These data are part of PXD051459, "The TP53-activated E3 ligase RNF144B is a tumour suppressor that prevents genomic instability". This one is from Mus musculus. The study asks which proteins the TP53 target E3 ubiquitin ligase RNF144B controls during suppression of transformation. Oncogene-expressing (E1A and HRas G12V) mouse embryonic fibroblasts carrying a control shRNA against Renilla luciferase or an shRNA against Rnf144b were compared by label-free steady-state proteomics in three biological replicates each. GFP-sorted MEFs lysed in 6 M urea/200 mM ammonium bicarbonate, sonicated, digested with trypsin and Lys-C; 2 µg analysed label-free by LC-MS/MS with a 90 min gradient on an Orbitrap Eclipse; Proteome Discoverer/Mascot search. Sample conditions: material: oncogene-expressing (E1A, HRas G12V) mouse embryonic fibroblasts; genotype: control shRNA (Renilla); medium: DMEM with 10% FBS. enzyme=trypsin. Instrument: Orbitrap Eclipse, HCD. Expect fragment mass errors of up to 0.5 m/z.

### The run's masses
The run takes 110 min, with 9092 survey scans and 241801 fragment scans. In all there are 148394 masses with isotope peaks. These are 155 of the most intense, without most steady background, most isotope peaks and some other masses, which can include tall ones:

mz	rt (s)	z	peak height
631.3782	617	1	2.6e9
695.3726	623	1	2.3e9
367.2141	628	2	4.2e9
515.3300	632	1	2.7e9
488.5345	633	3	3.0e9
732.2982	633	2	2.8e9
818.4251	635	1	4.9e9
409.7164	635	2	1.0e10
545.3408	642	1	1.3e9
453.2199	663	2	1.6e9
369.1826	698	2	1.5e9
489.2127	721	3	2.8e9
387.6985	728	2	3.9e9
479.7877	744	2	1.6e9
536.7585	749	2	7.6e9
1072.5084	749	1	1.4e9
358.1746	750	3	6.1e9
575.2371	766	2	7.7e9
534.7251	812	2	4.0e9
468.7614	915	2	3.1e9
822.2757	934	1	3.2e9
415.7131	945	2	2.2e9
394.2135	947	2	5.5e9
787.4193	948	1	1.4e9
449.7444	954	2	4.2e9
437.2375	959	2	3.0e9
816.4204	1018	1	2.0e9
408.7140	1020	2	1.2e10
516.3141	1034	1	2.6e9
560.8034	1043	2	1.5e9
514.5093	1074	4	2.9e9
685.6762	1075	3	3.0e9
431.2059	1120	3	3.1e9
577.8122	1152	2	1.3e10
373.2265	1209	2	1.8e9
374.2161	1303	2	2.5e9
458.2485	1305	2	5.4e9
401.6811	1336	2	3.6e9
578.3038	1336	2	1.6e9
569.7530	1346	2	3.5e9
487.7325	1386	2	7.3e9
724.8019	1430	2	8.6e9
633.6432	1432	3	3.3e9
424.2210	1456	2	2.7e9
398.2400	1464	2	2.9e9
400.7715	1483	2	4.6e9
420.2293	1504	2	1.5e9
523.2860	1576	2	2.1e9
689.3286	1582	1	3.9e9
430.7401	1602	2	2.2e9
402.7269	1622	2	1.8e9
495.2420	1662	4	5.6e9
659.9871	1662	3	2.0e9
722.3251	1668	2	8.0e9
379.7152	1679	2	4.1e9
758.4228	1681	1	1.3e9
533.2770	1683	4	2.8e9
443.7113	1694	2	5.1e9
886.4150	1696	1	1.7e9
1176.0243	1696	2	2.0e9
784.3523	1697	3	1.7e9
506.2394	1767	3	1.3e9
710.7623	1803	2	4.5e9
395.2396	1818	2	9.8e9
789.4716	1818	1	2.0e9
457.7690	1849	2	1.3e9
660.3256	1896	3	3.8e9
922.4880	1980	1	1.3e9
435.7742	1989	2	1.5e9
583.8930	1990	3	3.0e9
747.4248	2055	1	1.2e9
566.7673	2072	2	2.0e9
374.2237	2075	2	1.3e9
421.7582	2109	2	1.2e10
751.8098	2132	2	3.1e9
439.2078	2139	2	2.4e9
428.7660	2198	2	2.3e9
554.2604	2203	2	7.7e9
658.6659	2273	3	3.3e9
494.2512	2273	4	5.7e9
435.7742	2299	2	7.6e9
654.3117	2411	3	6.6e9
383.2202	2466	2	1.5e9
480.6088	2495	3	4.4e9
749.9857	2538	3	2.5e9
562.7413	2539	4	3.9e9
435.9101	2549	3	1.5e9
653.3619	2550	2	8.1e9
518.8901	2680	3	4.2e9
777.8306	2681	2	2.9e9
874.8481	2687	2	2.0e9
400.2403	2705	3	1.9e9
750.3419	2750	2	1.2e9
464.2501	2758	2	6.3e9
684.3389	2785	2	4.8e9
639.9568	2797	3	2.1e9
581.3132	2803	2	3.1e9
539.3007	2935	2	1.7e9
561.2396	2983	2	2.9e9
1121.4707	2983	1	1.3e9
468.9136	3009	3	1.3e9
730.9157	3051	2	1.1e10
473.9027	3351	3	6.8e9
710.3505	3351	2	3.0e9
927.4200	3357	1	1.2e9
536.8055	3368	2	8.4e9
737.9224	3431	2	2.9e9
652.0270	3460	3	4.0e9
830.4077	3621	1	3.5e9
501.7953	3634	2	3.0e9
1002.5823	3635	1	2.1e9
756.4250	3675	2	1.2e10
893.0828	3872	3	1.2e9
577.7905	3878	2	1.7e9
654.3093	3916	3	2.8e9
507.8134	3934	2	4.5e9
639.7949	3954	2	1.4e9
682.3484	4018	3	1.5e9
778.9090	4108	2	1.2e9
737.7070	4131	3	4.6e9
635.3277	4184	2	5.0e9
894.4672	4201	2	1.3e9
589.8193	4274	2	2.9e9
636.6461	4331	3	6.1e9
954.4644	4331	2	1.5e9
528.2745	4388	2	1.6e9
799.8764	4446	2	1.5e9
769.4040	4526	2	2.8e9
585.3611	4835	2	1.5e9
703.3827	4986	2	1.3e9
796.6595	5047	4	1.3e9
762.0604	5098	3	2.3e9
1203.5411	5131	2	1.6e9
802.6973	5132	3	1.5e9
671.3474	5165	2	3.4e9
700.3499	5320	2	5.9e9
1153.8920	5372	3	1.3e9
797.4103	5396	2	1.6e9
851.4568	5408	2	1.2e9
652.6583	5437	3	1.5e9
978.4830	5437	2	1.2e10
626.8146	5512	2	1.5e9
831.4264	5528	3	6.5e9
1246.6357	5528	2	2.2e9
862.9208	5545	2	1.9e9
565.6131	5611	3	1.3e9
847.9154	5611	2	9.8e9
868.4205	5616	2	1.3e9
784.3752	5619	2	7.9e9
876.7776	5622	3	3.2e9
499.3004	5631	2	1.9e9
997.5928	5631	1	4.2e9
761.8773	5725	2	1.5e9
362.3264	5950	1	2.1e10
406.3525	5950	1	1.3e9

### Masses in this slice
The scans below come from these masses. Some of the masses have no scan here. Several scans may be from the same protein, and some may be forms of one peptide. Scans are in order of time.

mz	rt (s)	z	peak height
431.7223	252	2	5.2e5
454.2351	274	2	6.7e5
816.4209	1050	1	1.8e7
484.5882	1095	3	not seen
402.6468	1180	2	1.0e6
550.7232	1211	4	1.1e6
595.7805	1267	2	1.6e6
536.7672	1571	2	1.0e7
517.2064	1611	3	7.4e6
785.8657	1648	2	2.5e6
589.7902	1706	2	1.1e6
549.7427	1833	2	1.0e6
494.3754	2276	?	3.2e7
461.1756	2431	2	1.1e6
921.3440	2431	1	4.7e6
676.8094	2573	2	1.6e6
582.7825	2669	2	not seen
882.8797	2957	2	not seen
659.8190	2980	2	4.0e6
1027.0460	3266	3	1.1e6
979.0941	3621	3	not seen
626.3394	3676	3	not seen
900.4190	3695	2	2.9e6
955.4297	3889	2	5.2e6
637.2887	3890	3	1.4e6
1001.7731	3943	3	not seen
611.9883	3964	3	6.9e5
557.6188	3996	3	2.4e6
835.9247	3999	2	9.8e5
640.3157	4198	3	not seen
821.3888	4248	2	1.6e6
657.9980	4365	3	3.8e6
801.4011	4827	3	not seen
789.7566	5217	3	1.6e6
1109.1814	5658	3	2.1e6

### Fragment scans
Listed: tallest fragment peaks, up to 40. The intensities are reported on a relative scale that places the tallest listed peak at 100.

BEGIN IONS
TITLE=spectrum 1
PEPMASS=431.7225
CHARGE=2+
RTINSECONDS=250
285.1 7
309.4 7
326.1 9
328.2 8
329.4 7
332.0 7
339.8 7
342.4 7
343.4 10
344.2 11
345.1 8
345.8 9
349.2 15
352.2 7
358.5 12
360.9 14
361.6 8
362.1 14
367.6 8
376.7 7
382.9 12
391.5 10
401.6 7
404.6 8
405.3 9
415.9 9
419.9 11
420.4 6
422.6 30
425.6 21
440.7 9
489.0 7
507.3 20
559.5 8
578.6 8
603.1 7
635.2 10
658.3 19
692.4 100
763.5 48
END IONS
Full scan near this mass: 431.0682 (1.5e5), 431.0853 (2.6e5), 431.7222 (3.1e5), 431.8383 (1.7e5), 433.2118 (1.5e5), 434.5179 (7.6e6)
First choice: VAGGASASSR
Confidence in the match: confident, 99%
Close rivals: none in contention
From: Phosphatidylinositol-3-phosphate phosphatase MTMR1 (Mtmr1, Q9Z2C4)
Annotation:
* 349.2 = y3
* 420.4 = y4
* 507.3 = y5
* 635.2 = y7
* 692.4 = y8
* 763.5 = y9
* 285.1 = b4
* 422.6 = prec-H2O 2+

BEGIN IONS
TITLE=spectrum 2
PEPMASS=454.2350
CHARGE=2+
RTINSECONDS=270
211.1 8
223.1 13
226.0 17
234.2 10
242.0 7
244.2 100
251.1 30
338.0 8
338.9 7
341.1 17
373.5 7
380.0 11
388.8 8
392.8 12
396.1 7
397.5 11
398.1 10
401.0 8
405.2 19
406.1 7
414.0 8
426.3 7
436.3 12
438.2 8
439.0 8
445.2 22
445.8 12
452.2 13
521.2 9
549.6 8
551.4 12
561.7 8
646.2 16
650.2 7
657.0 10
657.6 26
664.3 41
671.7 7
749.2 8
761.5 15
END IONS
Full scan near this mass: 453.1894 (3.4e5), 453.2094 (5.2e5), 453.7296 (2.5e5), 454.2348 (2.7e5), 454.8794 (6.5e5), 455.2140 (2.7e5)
First choice: LHSNPDPK
Confidence in the match: confident, 99%
Close rivals: none in contention
From: Kinesin-like protein KIF15 (Kif15, Q6P9L6)
Annotation:
* 244.2 = y2
* 251.1 = b2
* 452.2 = b4
* 664.3 = b6
* 761.5 = b7
* 341.1 = y3-H2O
* 438.2 = y4-H2O
* 223.1 = a2
* 445.2 = prec-H2O 2+

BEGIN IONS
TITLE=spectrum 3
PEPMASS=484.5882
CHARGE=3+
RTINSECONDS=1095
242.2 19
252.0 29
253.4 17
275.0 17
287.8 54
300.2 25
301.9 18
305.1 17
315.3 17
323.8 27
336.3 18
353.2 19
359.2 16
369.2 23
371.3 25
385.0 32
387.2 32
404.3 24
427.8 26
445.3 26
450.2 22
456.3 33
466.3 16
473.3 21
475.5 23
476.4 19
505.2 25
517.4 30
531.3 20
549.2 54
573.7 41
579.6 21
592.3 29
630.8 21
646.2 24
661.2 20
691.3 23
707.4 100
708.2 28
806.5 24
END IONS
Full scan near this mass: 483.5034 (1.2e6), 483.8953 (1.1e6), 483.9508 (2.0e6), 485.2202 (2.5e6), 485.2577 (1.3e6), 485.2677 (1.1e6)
First choice: VPHNTPVDSTVSAK
Confidence in the match: confident, 99%
Close rivals: none in contention
From: Next to BRCA1 gene 1 protein (Nbr1, A2A4N8)
Annotation:
* 305.1 = y3
* 404.3 = y4
* 505.2 = y5
* 592.3 = y6
* 707.4 = y7
* 806.5 = y8
* 549.2 = b5
* 646.2 = b6
* 323.8 = b6 2+
* 387.2 = y4-NH3
* 531.3 = b5-H2O
* 708.2 = y7 13C

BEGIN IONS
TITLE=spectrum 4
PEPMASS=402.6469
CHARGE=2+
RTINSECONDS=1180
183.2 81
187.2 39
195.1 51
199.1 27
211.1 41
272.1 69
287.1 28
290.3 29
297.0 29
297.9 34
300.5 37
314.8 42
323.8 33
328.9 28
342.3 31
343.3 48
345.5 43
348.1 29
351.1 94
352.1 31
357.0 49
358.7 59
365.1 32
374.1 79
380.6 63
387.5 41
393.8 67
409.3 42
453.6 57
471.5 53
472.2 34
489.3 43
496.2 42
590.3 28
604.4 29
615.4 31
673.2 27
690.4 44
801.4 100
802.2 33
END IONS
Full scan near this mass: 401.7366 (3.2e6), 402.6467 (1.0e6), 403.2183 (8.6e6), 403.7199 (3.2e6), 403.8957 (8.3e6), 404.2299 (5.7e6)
First choice: unknown

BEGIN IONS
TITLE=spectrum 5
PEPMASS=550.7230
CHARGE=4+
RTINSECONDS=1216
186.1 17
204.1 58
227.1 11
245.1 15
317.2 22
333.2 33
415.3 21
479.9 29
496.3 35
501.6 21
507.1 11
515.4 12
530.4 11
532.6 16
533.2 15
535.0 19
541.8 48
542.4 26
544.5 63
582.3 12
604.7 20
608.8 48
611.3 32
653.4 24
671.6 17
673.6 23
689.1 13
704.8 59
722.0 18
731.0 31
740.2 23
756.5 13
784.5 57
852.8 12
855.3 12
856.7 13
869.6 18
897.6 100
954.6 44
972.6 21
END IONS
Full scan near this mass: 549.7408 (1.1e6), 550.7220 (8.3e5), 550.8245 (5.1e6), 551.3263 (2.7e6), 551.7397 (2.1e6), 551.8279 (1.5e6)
First choice: RFSHDGEEEEEDEDYGTR
Confidence in the match: confident, 99%
Close rivals: none in contention
From: Zinc finger CCCH domain-containing protein 14 (Zc3h14, Q8BJ05)
Annotation:
* 333.2 = y3
* 496.3 = y4
* 611.3 = y5
* 740.2 = y6
* 855.3 = y7
* 415.3 = b7 2+
* 479.9 = b8 2+
* 544.5 = b9 2+
* 608.8 = b10 2+
* 673.6 = b11 2+
* 731.0 = b12 2+
* 852.8 = b14 2+
* 722.0 = b12-H2O 2+

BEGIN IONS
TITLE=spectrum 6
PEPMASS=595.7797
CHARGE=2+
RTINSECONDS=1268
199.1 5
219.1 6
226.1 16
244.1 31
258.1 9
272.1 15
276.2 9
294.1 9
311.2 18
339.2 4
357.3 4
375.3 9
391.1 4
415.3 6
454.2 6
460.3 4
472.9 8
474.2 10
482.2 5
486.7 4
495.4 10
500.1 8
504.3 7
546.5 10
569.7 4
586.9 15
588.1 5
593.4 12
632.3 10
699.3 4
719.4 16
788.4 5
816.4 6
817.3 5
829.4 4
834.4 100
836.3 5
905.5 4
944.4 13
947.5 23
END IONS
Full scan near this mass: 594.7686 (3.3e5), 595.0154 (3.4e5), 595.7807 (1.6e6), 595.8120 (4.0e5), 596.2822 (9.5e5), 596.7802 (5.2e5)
First choice: ENIN(+0.98)SQEVEK
Confidence in the match: confident, 99%
Close rivals: none in contention
From: Pinin (Pnn, O35691)
Annotation:
* 276.2 = y2
* 375.3 = y3
* 504.3 = y4
* 632.3 = y5
* 719.4 = y6
* 834.4 = y7
* 947.5 = y8
* 474.2 = y8 2+
* 244.1 = b2
* 258.1 = y2-H2O
* 226.1 = b2-H2O
* 339.2 = b3-H2O
* 454.2 = b4-H2O
* 788.4 = a7
* 586.9 = prec-H2O 2+

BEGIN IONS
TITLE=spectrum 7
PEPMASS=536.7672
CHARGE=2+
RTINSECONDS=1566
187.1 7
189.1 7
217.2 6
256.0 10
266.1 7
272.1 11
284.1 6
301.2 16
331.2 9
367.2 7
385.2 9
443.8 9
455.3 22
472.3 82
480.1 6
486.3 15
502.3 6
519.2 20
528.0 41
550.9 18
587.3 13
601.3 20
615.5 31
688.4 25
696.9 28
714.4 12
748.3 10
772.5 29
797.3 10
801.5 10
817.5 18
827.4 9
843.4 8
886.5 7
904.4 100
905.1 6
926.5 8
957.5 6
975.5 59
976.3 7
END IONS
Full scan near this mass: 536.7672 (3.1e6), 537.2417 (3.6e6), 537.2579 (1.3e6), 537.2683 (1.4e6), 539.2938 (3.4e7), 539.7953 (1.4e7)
First choice: PASETDPLSR
Confidence in the match: confident, 99%
Close rivals: none in contention
From: E3 ubiquitin-protein ligase RNF114 (Rnf114, Q9ET26)
Annotation:
* 472.3 = y4
* 587.3 = y5
* 688.4 = y6
* 817.5 = y7
* 904.4 = y8
* 975.5 = y9
* 256.0 = b3
* 385.2 = b4
* 486.3 = b5
* 601.3 = b6
* 455.3 = y4-NH3
* 886.5 = y8-H2O
* 443.8 = y8-H2O 2+
* 957.5 = y9-H2O
* 367.2 = b4-H2O
* 528.0 = prec-H2O 2+
* 976.3 = y9 13C

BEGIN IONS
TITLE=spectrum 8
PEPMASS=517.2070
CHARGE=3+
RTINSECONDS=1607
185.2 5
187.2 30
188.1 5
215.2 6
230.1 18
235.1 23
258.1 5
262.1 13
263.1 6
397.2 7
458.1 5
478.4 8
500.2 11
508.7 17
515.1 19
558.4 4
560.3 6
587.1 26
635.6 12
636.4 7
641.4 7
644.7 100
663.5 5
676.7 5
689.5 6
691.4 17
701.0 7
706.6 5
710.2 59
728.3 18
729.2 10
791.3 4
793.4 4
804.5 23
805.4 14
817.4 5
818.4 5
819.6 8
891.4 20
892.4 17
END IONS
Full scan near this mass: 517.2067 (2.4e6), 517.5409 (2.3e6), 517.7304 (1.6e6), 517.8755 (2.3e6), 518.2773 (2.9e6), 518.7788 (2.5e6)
First choice: MMN(+0.98)GSHYSYSESR
Confidence in the match: fairly confident, 90%
Close rivals: none in contention
From: Parkinson disease protein 7 homolog (Park7, Q99LX0)
Annotation:
* 262.1 = y2
* 478.4 = y4
* 641.4 = y5
* 728.3 = y6
* 891.4 = y7
* 515.1 = y8 2+
* 558.4 = y9 2+
* 587.1 = y10 2+
* 710.2 = y12 2+
* 263.1 = b2
* 701.0 = y12-H2O 2+
* 235.1 = a2
* 644.7 = b11 2+ or y11 2+
* 729.2 = y6 13C

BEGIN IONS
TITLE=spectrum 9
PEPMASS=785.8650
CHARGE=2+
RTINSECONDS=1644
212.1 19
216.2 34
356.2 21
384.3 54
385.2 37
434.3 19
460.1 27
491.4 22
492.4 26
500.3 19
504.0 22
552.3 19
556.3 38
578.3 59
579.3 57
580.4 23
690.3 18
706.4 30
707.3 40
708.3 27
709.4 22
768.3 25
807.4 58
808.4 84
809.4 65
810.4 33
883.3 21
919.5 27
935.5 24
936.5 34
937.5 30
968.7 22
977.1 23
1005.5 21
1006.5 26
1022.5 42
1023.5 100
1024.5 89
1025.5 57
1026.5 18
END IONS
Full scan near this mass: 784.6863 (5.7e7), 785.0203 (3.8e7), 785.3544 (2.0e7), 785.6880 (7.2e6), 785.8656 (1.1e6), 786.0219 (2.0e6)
First choice: SENEPGPPEAESTVK
Confidence in the match: fairly confident, 90%
Close rivals: none in contention
From: Pseudouridylate synthase 7 homolog (Pus7, Q91VU7)
Annotation:
* 434.3 = y4
* 556.3 = y11 2+
* 460.1 = b4
* 808.4 = b8
* 919.5 = b9-H2O

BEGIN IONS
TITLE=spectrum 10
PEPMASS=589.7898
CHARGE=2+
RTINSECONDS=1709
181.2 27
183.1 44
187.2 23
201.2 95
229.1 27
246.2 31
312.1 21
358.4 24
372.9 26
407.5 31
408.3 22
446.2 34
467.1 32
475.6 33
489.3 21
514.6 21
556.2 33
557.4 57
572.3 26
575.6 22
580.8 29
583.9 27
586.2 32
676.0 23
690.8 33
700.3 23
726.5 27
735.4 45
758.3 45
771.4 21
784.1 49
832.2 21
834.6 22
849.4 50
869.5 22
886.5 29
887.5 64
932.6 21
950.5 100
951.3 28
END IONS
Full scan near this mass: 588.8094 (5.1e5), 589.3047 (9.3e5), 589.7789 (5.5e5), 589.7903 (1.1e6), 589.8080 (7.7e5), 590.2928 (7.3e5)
First choice: EVTNC(+57.02)ESLVK
Confidence in the match: confident, 99%
Close rivals: none in contention
From: Histone-lysine N-methyltransferase SETDB1 (Setdb1, O88974)
Annotation:
* 246.2 = y2
* 446.2 = y4
* 735.4 = y6
* 849.4 = y7
* 950.5 = y8
* 475.6 = y8 2+
* 229.1 = b2
* 312.1 = b3-H2O
* 586.2 = b5-H2O
* 201.2 = a2
* 580.8 = prec-H2O 2+
* 951.3 = y8 13C

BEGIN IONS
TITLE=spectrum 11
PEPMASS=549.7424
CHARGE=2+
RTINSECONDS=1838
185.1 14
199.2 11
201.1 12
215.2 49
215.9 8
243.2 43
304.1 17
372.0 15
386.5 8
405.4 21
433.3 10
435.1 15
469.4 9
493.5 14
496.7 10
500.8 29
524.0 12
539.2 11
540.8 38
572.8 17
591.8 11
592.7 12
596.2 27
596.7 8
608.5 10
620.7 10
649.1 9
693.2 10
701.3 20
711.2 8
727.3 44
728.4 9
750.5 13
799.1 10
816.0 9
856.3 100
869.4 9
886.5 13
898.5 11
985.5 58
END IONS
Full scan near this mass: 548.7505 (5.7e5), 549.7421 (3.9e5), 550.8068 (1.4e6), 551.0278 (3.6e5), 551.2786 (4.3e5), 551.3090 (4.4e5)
First choice: LEEMYEER
Confidence in the match: confident, 99%
Close rivals: none in contention
From: Kinesin-like protein KIF15 (Kif15, Q6P9L6)
Annotation:
* 304.1 = y2
* 596.2 = y4
* 727.3 = y5
* 856.3 = y6
* 985.5 = y7
* 243.2 = b2
* 372.0 = b3
* 215.2 = a2
* 540.8 = prec-H2O 2+
* 728.4 = y5 13C

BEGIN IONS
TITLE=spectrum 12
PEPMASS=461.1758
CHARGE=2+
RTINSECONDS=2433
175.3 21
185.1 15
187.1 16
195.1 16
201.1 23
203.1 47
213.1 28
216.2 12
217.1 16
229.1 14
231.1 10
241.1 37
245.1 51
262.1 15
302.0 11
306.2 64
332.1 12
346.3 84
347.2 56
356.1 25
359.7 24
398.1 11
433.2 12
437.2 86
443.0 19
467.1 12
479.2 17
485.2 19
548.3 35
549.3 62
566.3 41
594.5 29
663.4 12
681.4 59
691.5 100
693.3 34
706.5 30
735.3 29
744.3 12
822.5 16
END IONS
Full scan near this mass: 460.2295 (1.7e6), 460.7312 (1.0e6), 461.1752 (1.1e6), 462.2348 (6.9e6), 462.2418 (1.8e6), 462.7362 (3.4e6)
First choice: (-17.03)-QEDEMMR
Confidence in the match: confident, 99%
Close rivals: none in contention
From: Actin-related protein 2/3 complex subunit 3 (Arpc3, Q9JM76)
Annotation:
* 306.2 = y2
* 437.2 = y3
* 566.3 = y4
* 681.4 = y5
* 241.1 = b2
* 356.1 = b3
* 485.2 = b4
* 467.1 = b4-H2O
* 213.1 = a2

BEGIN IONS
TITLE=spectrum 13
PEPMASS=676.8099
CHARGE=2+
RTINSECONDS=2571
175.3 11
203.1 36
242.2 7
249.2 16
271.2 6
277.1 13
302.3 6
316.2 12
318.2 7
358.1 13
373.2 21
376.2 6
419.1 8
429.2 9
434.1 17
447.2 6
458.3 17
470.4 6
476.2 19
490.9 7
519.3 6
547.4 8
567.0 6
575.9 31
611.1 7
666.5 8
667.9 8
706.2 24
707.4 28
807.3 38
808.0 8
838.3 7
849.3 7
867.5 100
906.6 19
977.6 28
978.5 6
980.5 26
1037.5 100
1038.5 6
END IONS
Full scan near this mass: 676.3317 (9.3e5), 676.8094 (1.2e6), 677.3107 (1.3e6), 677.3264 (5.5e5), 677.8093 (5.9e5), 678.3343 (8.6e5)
First choice: MALGIC(+57.02)C(+57.02)AGTGNK
Confidence in the match: confident, 99%
Close rivals: none in contention
From: 26S proteasome non-ATPase regulatory subunit 1 (Psmd1, Q3TXS7)
Annotation:
* 318.2 = y3
* 419.1 = y4
* 476.2 = y5
* 547.4 = y6
* 707.4 = y7
* 867.5 = y8
* 434.1 = y8 2+
* 980.5 = y9
* 490.9 = y9 2+
* 1037.5 = y10
* 519.3 = y10 2+
* 575.9 = y11 2+
* 203.1 = b2
* 316.2 = b3
* 373.2 = b4
* 458.3 = a5
* 667.9 = prec-H2O 2+
* 1038.5 = y10 13C

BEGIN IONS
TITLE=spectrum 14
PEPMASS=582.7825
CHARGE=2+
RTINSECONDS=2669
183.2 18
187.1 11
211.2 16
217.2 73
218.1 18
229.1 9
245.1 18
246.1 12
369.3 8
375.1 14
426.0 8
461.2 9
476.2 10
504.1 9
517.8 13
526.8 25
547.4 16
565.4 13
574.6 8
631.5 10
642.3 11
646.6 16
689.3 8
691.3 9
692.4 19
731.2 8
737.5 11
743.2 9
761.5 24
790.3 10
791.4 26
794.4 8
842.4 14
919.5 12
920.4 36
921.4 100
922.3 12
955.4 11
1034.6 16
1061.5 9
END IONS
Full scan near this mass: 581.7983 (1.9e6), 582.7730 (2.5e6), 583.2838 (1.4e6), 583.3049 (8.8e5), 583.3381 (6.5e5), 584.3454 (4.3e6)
First choice: LMESLDAETR
Confidence in the match: confident, 99%
Close rivals: none in contention
From: Mitochondrial intermediate peptidase (Mipep, A6H611)
Annotation:
* 476.2 = y4
* 791.4 = y7
* 920.4 = y8
* 245.1 = b2
* 461.2 = b4
* 689.3 = b6
* 217.2 = a2

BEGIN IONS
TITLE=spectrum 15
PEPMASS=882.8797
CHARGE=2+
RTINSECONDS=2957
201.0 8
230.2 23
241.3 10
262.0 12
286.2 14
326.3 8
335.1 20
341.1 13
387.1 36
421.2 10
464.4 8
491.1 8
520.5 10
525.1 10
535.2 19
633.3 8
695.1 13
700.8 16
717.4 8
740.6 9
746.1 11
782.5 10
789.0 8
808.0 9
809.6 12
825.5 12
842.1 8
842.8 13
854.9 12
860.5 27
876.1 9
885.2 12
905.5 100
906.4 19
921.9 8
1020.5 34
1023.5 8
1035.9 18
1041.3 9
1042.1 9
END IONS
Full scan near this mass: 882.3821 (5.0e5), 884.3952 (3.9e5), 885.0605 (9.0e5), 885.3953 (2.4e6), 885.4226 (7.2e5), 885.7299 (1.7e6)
First choice: ADVTQETDPLC(+57.02)AEC(+57.02)R
Confidence in the match: confident, 99%
Close rivals: none in contention
From: Pseudouridylate synthase RPUSD2 (Rpusd2, Q149F1)
Annotation:
* 335.1 = y2
* 464.4 = y3
* 535.2 = y4
* 695.1 = y5
* 905.5 = y7
* 1020.5 = y8
* 740.6 = y12 2+
* 286.2 = b3
* 387.1 = b4
* 860.5 = b8
* 717.4 = a7
* 906.4 = y7 13C

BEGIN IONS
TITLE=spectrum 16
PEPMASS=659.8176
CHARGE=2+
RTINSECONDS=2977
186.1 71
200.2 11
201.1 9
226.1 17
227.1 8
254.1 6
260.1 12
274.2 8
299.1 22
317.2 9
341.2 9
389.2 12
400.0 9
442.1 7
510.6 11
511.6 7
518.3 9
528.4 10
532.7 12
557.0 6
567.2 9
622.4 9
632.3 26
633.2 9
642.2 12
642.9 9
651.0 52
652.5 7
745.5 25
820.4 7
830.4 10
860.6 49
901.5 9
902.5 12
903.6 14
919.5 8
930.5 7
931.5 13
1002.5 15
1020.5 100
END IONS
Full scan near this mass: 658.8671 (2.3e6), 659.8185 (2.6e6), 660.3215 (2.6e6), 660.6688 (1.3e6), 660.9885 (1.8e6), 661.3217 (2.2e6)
First choice: GQLC(+57.02)DLNEELK
Confidence in the match: confident, 99%
Close rivals: none in contention
From: Kinesin-like protein KIFC1 (Kifc1, Q9QWT9)
Annotation:
* 260.1 = y2
* 389.2 = y3
* 518.3 = y4
* 632.3 = y5
* 745.5 = y6
* 860.6 = y7
* 1020.5 = y8
* 567.2 = y9 2+
* 186.1 = b2
* 299.1 = b3
* 930.5 = b8
* 1002.5 = y8-H2O
* 622.4 = y10-H2O 2+
* 442.1 = b4-NH3
* 651.0 = prec-H2O 2+
* 633.2 = y5 13C

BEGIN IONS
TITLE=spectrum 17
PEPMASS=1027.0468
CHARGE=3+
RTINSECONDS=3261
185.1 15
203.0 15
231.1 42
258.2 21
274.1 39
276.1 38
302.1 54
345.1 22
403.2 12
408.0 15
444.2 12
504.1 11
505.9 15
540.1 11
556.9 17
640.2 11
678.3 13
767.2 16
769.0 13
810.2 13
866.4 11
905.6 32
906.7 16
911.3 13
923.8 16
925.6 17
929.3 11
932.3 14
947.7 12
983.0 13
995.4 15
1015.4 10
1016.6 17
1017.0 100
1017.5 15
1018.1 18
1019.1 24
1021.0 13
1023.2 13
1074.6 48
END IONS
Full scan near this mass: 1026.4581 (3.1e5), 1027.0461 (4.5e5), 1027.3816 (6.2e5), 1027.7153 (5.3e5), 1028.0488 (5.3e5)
First choice: DDATGDLEDDGEDDSAERDEYMEDDEK
Confidence in the match: fairly confident, 90%
Close rivals: none in contention
From: Spliceosome-associated protein CWC27 homolog (Cwc27, Q3TKY6)
Annotation:
* 276.1 = y2
* 929.3 = y7
* 866.4 = y14 2+
* 923.8 = y15 2+
* 1017.0 = y17 2+
* 678.3 = y17 3+
* 1074.6 = y18 2+
* 231.1 = b2
* 302.1 = b3
* 403.2 = b4
* 932.3 = b9
* 258.2 = y2-H2O
* 911.3 = y7-H2O
* 203.0 = a2
* 274.1 = a3
* 1021.0 = prec-H2O 3+

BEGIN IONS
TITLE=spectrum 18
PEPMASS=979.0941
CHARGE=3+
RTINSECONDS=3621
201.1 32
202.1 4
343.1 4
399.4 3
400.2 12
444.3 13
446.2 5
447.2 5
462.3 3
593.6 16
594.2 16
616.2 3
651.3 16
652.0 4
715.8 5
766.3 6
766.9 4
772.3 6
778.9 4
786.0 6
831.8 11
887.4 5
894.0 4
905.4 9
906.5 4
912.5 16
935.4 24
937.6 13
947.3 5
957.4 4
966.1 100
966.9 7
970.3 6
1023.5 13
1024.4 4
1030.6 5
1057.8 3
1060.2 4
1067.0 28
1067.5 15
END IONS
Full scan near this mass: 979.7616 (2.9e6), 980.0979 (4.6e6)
First choice: TVMDGGLESDGPNMTEN(+0.98)GLEDESRPQR
Confidence in the match: confident, 98%
Close rivals: none in contention
From: FMR1 autosomal homolog 2 (Fxr2, A0A991EKZ2)
Annotation:
* 400.2 = y3
* 772.3 = y6
* 887.4 = y7
* 444.3 = y7 2+
* 594.2 = y10 2+
* 651.3 = y11 2+
* 715.8 = y12 2+
* 766.3 = y13 2+
* 831.8 = y14 2+
* 937.6 = y16 2+
* 966.1 = y17 2+
* 1023.5 = y18 2+
* 1067.0 = y19 2+
* 912.5 = y25 3+
* 201.1 = b2

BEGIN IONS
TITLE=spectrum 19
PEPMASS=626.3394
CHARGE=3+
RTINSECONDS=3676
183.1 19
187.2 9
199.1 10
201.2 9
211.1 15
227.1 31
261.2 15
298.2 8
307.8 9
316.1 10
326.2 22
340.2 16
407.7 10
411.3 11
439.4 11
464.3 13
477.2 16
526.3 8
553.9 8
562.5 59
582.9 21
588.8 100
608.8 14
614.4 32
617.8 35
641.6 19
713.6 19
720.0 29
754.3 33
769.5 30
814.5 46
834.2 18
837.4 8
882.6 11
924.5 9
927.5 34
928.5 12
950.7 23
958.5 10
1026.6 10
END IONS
First choice: LPEVSVEPVLTVHSENK
Confidence in the match: confident, 99%
Close rivals: none in contention
From: Pinin (Pnn, O35691)
Annotation:
* 261.2 = y2
* 477.2 = y4
* 614.4 = y5
* 307.8 = y5 2+
* 713.6 = y6
* 814.5 = y7
* 407.7 = y7 2+
* 927.5 = y8
* 464.3 = y8 2+
* 1026.6 = y9
* 562.5 = y10 2+
* 720.0 = y13 2+
* 769.5 = y14 2+
* 834.2 = y15 2+
* 882.6 = y16 2+
* 588.8 = y16 3+
* 211.1 = b2
* 340.2 = b3
* 439.4 = b4
* 526.3 = b5
* 754.3 = b7
* 950.7 = b9
* 582.9 = b11 2+
* 617.8 = y11-H2O 2+
* 183.1 = a2
* 411.3 = a4
* 928.5 = y8 13C

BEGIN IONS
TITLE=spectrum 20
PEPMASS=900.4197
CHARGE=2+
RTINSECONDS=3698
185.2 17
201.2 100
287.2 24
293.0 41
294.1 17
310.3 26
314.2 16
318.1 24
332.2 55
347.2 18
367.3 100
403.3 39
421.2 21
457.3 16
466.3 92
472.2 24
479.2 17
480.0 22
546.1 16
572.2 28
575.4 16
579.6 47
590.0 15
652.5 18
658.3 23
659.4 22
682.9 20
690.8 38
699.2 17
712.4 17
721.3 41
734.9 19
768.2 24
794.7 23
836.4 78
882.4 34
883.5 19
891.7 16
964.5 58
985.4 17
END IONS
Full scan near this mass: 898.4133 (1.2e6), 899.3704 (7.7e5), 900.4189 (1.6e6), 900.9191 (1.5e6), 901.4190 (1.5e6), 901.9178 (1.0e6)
First choice: SLMADGTC(+57.02)QDAAIVGYK
Confidence in the match: confident, 99%
Close rivals: none in contention
From: Profilin-1 (Pfn1, P62962)
Annotation:
* 310.3 = y2
* 367.3 = y3
* 466.3 = y4
* 579.6 = y5
* 721.3 = y7
* 964.5 = y9
* 734.9 = y14 2+
* 201.2 = b2
* 332.2 = b3
* 403.3 = b4
* 575.4 = b6
* 314.2 = b3-H2O
* 658.3 = b7-H2O
* 836.4 = b8 or y8
* 891.7 = prec-H2O 2+

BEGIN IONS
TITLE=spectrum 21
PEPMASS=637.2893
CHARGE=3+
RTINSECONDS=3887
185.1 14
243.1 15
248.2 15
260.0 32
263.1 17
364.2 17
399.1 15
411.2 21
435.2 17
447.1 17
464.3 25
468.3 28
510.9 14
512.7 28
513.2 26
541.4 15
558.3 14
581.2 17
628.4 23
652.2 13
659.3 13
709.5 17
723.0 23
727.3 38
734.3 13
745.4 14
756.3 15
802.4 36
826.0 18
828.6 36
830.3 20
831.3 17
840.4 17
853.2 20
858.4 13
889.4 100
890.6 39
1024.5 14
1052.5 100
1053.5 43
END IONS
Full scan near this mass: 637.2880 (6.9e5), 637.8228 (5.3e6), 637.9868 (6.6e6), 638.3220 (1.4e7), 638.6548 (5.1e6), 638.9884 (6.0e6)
First choice: VC(+57.02)PATESIYSDEFYTK
Confidence in the match: confident, 99%
Close rivals: none in contention
From: Ubiquitin-like modifier-activating enzyme 6 (Uba6, Q8C7R4)
Annotation:
* 248.2 = y2
* 411.2 = y3
* 558.3 = y4
* 802.4 = y6
* 889.4 = y7
* 1052.5 = y8
* 826.0 = y14 2+
* 260.0 = b2
* 745.4 = b7
* 858.4 = b8
* 541.4 = y4-NH3
* 727.3 = b7-H2O
* 840.4 = b8-H2O
* 890.6 = y7 13C
* 1053.5 = y8 13C

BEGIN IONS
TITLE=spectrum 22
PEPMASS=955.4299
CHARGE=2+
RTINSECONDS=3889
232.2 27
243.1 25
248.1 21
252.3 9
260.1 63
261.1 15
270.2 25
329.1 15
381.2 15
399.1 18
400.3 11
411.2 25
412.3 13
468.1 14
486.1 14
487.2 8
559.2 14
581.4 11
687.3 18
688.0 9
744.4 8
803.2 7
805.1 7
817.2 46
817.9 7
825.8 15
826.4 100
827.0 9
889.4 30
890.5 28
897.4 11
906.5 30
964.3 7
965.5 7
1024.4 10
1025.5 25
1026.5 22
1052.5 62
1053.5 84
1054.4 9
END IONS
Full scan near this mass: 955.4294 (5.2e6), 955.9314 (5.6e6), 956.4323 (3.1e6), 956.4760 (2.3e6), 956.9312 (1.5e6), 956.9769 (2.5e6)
The same neutral mass as scan 21, at another charge and at about the same time. Shared peaks include scan 21's b2, y2, y3, y7 and y8.
First choice: VC(+57.02)PATESIYSDEFYTK
Confidence in the match: fairly confident, 90%
Close rivals: none in contention
From: Ubiquitin-like modifier-activating enzyme 6 (Uba6, Q8C7R4)
Annotation:
* 248.1 = y2
* 411.2 = y3
* 687.3 = y5
* 889.4 = y7
* 1052.5 = y8
* 260.1 = b2
* 243.1 = b2-NH3
* 232.2 = a2
* 329.1 = a3

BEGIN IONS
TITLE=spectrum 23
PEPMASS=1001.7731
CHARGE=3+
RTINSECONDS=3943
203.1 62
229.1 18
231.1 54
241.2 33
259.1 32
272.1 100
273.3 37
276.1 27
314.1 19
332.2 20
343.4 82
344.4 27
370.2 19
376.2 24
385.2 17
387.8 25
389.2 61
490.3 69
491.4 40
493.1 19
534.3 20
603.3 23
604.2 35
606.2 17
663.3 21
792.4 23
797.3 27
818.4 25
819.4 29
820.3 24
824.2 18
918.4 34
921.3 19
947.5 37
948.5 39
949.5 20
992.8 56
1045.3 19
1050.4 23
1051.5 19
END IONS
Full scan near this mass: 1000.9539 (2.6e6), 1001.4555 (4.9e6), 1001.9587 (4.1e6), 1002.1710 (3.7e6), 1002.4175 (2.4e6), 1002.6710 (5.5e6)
First choice: MVTLQLLNHQEEEEEEEEEEEEEK as its M+1 isotope
Confidence in the match: fairly confident, 90%
Close rivals: none in contention
From: FK506-binding protein 15 (Fkbp15, Q6P9Q6)
Annotation:
* 276.1 = y2
* 534.3 = y4
* 663.3 = y5
* 792.4 = y6
* 921.3 = y7
* 1050.4 = y8
* 1045.3 = y16 2+
* 231.1 = b2
* 332.2 = b3
* 314.1 = b3-H2O
* 203.1 = a2

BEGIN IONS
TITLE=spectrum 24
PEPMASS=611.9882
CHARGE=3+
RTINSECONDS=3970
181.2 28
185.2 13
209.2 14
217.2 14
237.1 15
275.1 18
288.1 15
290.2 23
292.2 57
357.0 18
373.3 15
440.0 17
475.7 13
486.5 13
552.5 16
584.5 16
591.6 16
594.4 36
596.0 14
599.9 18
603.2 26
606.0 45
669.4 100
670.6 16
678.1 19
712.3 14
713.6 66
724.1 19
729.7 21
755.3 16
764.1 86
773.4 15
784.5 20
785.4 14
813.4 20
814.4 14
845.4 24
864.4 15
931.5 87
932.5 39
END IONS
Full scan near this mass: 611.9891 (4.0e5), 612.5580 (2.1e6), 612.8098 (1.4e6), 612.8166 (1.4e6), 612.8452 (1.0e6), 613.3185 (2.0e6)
First choice: GSYTAQFEHTILLRPT
Confidence in the match: confident, 99%
Close rivals: none in contention
From: Methionine aminopeptidase 2 (Metap2, O08663)
Annotation:
* 217.2 = y2
* 373.3 = y3
* 486.5 = y4
* 712.3 = y6
* 357.0 = y6 2+
* 813.4 = y7
* 475.7 = y8 2+
* 678.1 = y11 2+
* 713.6 = y12 2+
* 764.1 = y13 2+
* 845.4 = y14 2+
* 755.3 = b7
* 290.2 = b3-H2O
* 606.0 = prec-H2O 3+

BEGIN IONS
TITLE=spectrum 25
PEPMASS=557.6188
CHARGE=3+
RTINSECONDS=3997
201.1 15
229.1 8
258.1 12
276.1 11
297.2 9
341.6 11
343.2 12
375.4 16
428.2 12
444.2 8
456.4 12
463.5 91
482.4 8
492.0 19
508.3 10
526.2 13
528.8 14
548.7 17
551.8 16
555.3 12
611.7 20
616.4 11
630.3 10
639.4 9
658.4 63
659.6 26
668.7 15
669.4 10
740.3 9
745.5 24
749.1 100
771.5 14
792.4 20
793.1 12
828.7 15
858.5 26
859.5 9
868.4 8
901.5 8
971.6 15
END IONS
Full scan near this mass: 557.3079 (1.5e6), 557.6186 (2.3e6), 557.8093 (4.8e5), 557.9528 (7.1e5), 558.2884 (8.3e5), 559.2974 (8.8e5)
First choice: SSC(+57.02)DLHILDAAIVEK
Confidence in the match: confident, 99%
Close rivals: none in contention
From: 5'-3' exoribonuclease 1 (Xrn1, P97789)
Annotation:
* 276.1 = y2
* 375.4 = y3
* 630.3 = y6
* 745.5 = y7
* 858.5 = y8
* 971.6 = y9
* 555.3 = y10 2+
* 611.7 = y11 2+
* 749.1 = y13 2+
* 792.4 = y14 2+
* 528.8 = y14 3+
* 463.5 = b8 2+
* 551.8 = prec-H2O 3+
* 859.5 = y8 13C

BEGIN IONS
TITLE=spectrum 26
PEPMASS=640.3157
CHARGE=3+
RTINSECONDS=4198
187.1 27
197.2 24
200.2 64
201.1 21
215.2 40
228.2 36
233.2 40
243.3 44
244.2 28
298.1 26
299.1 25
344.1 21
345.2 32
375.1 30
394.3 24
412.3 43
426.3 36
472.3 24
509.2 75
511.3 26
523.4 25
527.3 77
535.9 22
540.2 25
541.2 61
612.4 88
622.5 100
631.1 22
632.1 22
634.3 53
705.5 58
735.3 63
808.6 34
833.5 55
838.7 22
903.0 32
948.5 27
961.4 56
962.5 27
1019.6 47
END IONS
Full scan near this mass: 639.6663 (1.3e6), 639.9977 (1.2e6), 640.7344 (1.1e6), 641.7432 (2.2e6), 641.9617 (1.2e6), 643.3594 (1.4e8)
First choice: NITGTDEQVQQAMQSLR
Confidence in the match: fairly confident, 90%
Close rivals: none in contention
From: Pseudouridylate synthase 7 homolog (Pus7, Q91VU7)
Annotation:
* 375.1 = y3
* 634.3 = y5
* 705.5 = y6
* 833.5 = y7
* 961.4 = y8
* 903.0 = y16 2+
* 228.2 = b2
* 472.3 = y8-H2O 2+
* 200.2 = a2
* 962.5 = y8 13C

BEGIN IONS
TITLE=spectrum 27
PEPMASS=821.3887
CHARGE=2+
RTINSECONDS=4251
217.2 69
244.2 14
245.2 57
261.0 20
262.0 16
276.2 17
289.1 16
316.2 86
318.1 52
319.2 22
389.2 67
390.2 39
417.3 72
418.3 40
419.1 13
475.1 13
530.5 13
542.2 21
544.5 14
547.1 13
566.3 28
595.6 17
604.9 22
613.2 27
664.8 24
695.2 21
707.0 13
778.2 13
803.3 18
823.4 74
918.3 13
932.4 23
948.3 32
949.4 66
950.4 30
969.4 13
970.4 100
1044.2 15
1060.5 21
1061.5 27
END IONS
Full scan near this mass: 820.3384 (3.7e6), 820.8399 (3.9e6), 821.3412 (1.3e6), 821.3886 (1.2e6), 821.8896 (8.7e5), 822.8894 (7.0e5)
First choice: MLALDQFQENYNR
Confidence in the match: confident, 99%
Close rivals: none in contention
From: Ubiquitin-like modifier-activating enzyme 6 (Uba6, Q8C7R4)
Annotation:
* 289.1 = y2
* 566.3 = y4
* 695.2 = y5
* 823.4 = y6
* 970.4 = y7
* 245.2 = b2
* 316.2 = b3
* 217.2 = a2

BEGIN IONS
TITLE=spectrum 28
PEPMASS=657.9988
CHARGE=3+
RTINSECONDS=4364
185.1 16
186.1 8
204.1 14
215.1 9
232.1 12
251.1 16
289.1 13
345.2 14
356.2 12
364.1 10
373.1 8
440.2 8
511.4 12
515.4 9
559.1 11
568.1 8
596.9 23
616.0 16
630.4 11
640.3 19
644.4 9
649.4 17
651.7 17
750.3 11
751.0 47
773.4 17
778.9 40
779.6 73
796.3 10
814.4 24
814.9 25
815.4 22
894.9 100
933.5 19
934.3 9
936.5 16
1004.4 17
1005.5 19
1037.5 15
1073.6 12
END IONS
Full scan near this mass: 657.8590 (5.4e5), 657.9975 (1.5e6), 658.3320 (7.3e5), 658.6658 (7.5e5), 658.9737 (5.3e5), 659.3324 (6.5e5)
First choice: AIC(+57.02)AGPTALLAHEVGFGC(+57.02)K
Confidence in the match: confident, 99%
Close rivals: none in contention
From: Parkinson disease protein 7 homolog (Park7, Q99LX0)
Annotation:
* 364.1 = y3
* 796.3 = y7
* 933.5 = y8
* 1004.4 = y9
* 616.0 = y11 2+
* 750.3 = y14 2+
* 778.9 = y15 2+
* 814.4 = y16 2+
* 894.9 = y17 2+
* 596.9 = y17 3+
* 185.1 = b2
* 345.2 = b3
* 289.1 = y2-H2O
* 649.4 = y6-H2O
* 644.4 = b13-H2O 2+
* 511.4 = y4 or b11-H2O 2+
* 934.3 = y8 13C

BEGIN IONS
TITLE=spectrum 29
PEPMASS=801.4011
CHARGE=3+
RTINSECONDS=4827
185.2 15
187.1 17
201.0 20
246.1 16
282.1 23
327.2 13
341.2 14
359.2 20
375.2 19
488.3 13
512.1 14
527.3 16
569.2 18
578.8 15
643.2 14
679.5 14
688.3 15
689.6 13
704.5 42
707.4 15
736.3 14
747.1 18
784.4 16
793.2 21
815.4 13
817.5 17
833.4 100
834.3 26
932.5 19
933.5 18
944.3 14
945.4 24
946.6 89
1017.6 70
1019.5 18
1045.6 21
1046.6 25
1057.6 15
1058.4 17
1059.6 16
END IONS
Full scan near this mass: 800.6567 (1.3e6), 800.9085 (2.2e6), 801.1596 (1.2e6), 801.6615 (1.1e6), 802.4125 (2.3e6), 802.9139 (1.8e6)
First choice: WRVENQEN(+0.98)VSNLVIDDTELK
Confidence in the match: doubtful, 30%
Close rivals: WRVEN(+0.98)QENVSNLVIDDTELK (doubtful, 25%); another sequence or form (tentative, 45%)
Localization is not certain.
From: Adenylyl cyclase-associated protein 1 (Cap1, P40124), if the peptide is right
Annotation for the leading candidate:
* 833.4 = y7
* 932.5 = y8
* 1045.6 = y9
* 1057.6 = b8
* 578.8 = b9 2+
* 679.5 = b11 2+
* 736.3 = b12 2+
* 815.4 = y7-H2O
* 834.3 = y7 13C

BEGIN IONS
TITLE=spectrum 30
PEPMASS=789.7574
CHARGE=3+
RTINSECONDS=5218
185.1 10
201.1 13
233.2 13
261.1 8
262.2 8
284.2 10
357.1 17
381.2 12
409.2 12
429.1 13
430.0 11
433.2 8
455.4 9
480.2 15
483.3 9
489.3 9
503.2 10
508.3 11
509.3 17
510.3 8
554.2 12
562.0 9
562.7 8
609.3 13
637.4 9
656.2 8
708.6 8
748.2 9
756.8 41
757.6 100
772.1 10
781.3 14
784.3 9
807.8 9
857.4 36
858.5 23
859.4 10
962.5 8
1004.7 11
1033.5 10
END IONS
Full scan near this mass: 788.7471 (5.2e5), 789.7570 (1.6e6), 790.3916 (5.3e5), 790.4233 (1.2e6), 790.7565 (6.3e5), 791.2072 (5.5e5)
First choice: ALAQAVSLTPPGQEFPTAVVDAGK
Confidence in the match: fairly confident, 90%
Close rivals: none in contention
From: a variant or close relative of DNA ligase 1 (Lig1, P37913)
Annotation:
* 489.3 = y5
* 857.4 = y9
* 1004.7 = y10
* 708.6 = y14 2+
* 756.8 = y15 2+
* 807.8 = y16 2+
* 185.1 = b2
* 455.4 = b5
* 554.2 = b6 or b12 2+
* 858.5 = y9 13C

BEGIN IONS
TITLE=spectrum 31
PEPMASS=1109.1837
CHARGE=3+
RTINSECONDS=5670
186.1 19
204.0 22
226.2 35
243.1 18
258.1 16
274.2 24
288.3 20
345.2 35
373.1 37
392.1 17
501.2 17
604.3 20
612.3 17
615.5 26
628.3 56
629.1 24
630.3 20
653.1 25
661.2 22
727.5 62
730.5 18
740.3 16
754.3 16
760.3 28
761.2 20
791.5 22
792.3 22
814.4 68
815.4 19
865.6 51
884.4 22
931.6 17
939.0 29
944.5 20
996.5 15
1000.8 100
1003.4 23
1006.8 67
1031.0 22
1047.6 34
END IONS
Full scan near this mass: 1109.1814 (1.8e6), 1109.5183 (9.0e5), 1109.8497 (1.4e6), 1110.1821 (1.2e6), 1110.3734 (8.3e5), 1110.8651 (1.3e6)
First choice: (-17.03)-QFRPPMGSYC(+57.02)LEFPAGFIEDGESPEAAALR
Confidence in the match: fairly confident, 90%
Close rivals: none in contention
From: ADP-sugar pyrophosphatase (Nudt5, Q9JKX6)
Annotation:
* 288.3 = y2
* 501.2 = y5
* 727.5 = y7
* 814.4 = y8
* 1000.8 = y10
* 865.6 = y17 2+
* 939.0 = y18 2+
* 1003.4 = y19 2+
* 740.3 = b6
* 884.4 = b8
* 1047.6 = b9
* 604.3 = b10 2+
* 661.2 = b11 2+
* 612.3 = y6-H2O
* 815.4 = y8 13C

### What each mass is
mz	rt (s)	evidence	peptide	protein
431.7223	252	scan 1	VAGGASASSR	Mtmr1
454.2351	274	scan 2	LHSNPDPK	Kif15
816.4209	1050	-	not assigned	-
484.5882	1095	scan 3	VPHNTPVDSTVSAK	Nbr1
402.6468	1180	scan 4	not assigned	-
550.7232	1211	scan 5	RFSHDGEEEEEDEDYGTR	Zc3h14
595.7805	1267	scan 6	ENIN(+0.98)SQEVEK	Pnn
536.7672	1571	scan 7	PASETDPLSR	Rnf114
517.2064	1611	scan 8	MMN(+0.98)GSHYSYSESR	Park7
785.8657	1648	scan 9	SENEPGPPEAESTVK	Pus7
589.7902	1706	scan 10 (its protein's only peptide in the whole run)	EVTNC(+57.02)ESLVK	Setdb1 (rests on one peptide)
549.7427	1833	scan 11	LEEMYEER	Kif15
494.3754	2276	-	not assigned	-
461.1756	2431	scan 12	(-17.03)-QEDEMMR	Arpc3
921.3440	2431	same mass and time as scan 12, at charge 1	(-17.03)-QEDEMMR	Arpc3
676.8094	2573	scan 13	MALGIC(+57.02)C(+57.02)AGTGNK	Psmd1
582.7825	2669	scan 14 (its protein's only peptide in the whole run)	LMESLDAETR	Mipep (rests on one peptide)
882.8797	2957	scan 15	ADVTQETDPLC(+57.02)AEC(+57.02)R	Rpusd2
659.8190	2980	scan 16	GQLC(+57.02)DLNEELK	Kifc1
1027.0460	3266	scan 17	DDATGDLEDDGEDDSAERDEYMEDDEK	Cwc27
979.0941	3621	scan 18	TVMDGGLESDGPNMTEN(+0.98)GLEDESRPQR	Fxr2
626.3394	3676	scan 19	LPEVSVEPVLTVHSENK	Pnn
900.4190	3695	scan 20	SLMADGTC(+57.02)QDAAIVGYK	Pfn1
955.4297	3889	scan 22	VC(+57.02)PATESIYSDEFYTK	Uba6
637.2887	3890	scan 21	VC(+57.02)PATESIYSDEFYTK	Uba6
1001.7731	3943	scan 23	MVTLQLLNHQEEEEEEEEEEEEEK as its M+1 isotope	Fkbp15
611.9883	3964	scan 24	GSYTAQFEHTILLRPT	Metap2
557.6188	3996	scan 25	SSC(+57.02)DLHILDAAIVEK	Xrn1
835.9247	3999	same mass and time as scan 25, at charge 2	SSC(+57.02)DLHILDAAIVEK	Xrn1
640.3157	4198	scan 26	NITGTDEQVQQAMQSLR	Pus7
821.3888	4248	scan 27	MLALDQFQENYNR	Uba6
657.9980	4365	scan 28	AIC(+57.02)AGPTALLAHEVGFGC(+57.02)K	Park7
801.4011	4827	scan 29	WRVENQEN(+0.98)VSNLVIDDTELK (only a guess)	Cap1, if the peptide is right
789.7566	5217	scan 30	ALAQAVSLTPPGQEFPTAVVDAGK	a variant or close relative of Lig1
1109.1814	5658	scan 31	(-17.03)-QFRPPMGSYC(+57.02)LEFPAGFIEDGESPEAAALR	Nudt5

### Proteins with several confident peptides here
- Scans 2 and 11: 2 peptides of Kinesin-like protein KIF15 (Kif15, Q6P9L6). These scans cover residues 61-68 and 1312-1319 of its 1387 residues.
- Scans 6 and 19: 2 peptides of Pinin (Pnn, O35691). These scans cover residues 446-455 and 545-561 of its 725 residues.
- Scans 8 and 28: 2 peptides of Parkinson disease protein 7 homolog (Park7, Q99LX0). These scans cover residues 104-122 and 133-145 of its 189 residues.
- Scans 9 and 26: 2 peptides of Pseudouridylate synthase 7 homolog (Pus7, Q91VU7). These scans cover residues 52-66 and 350-366 of its 660 residues.
- Scans 21, 22 and 27: 2 peptides of Ubiquitin-like modifier-activating enzyme 6 (Uba6, Q8C7R4). These scans cover residues 329-341 and 545-560 of its 1053 residues.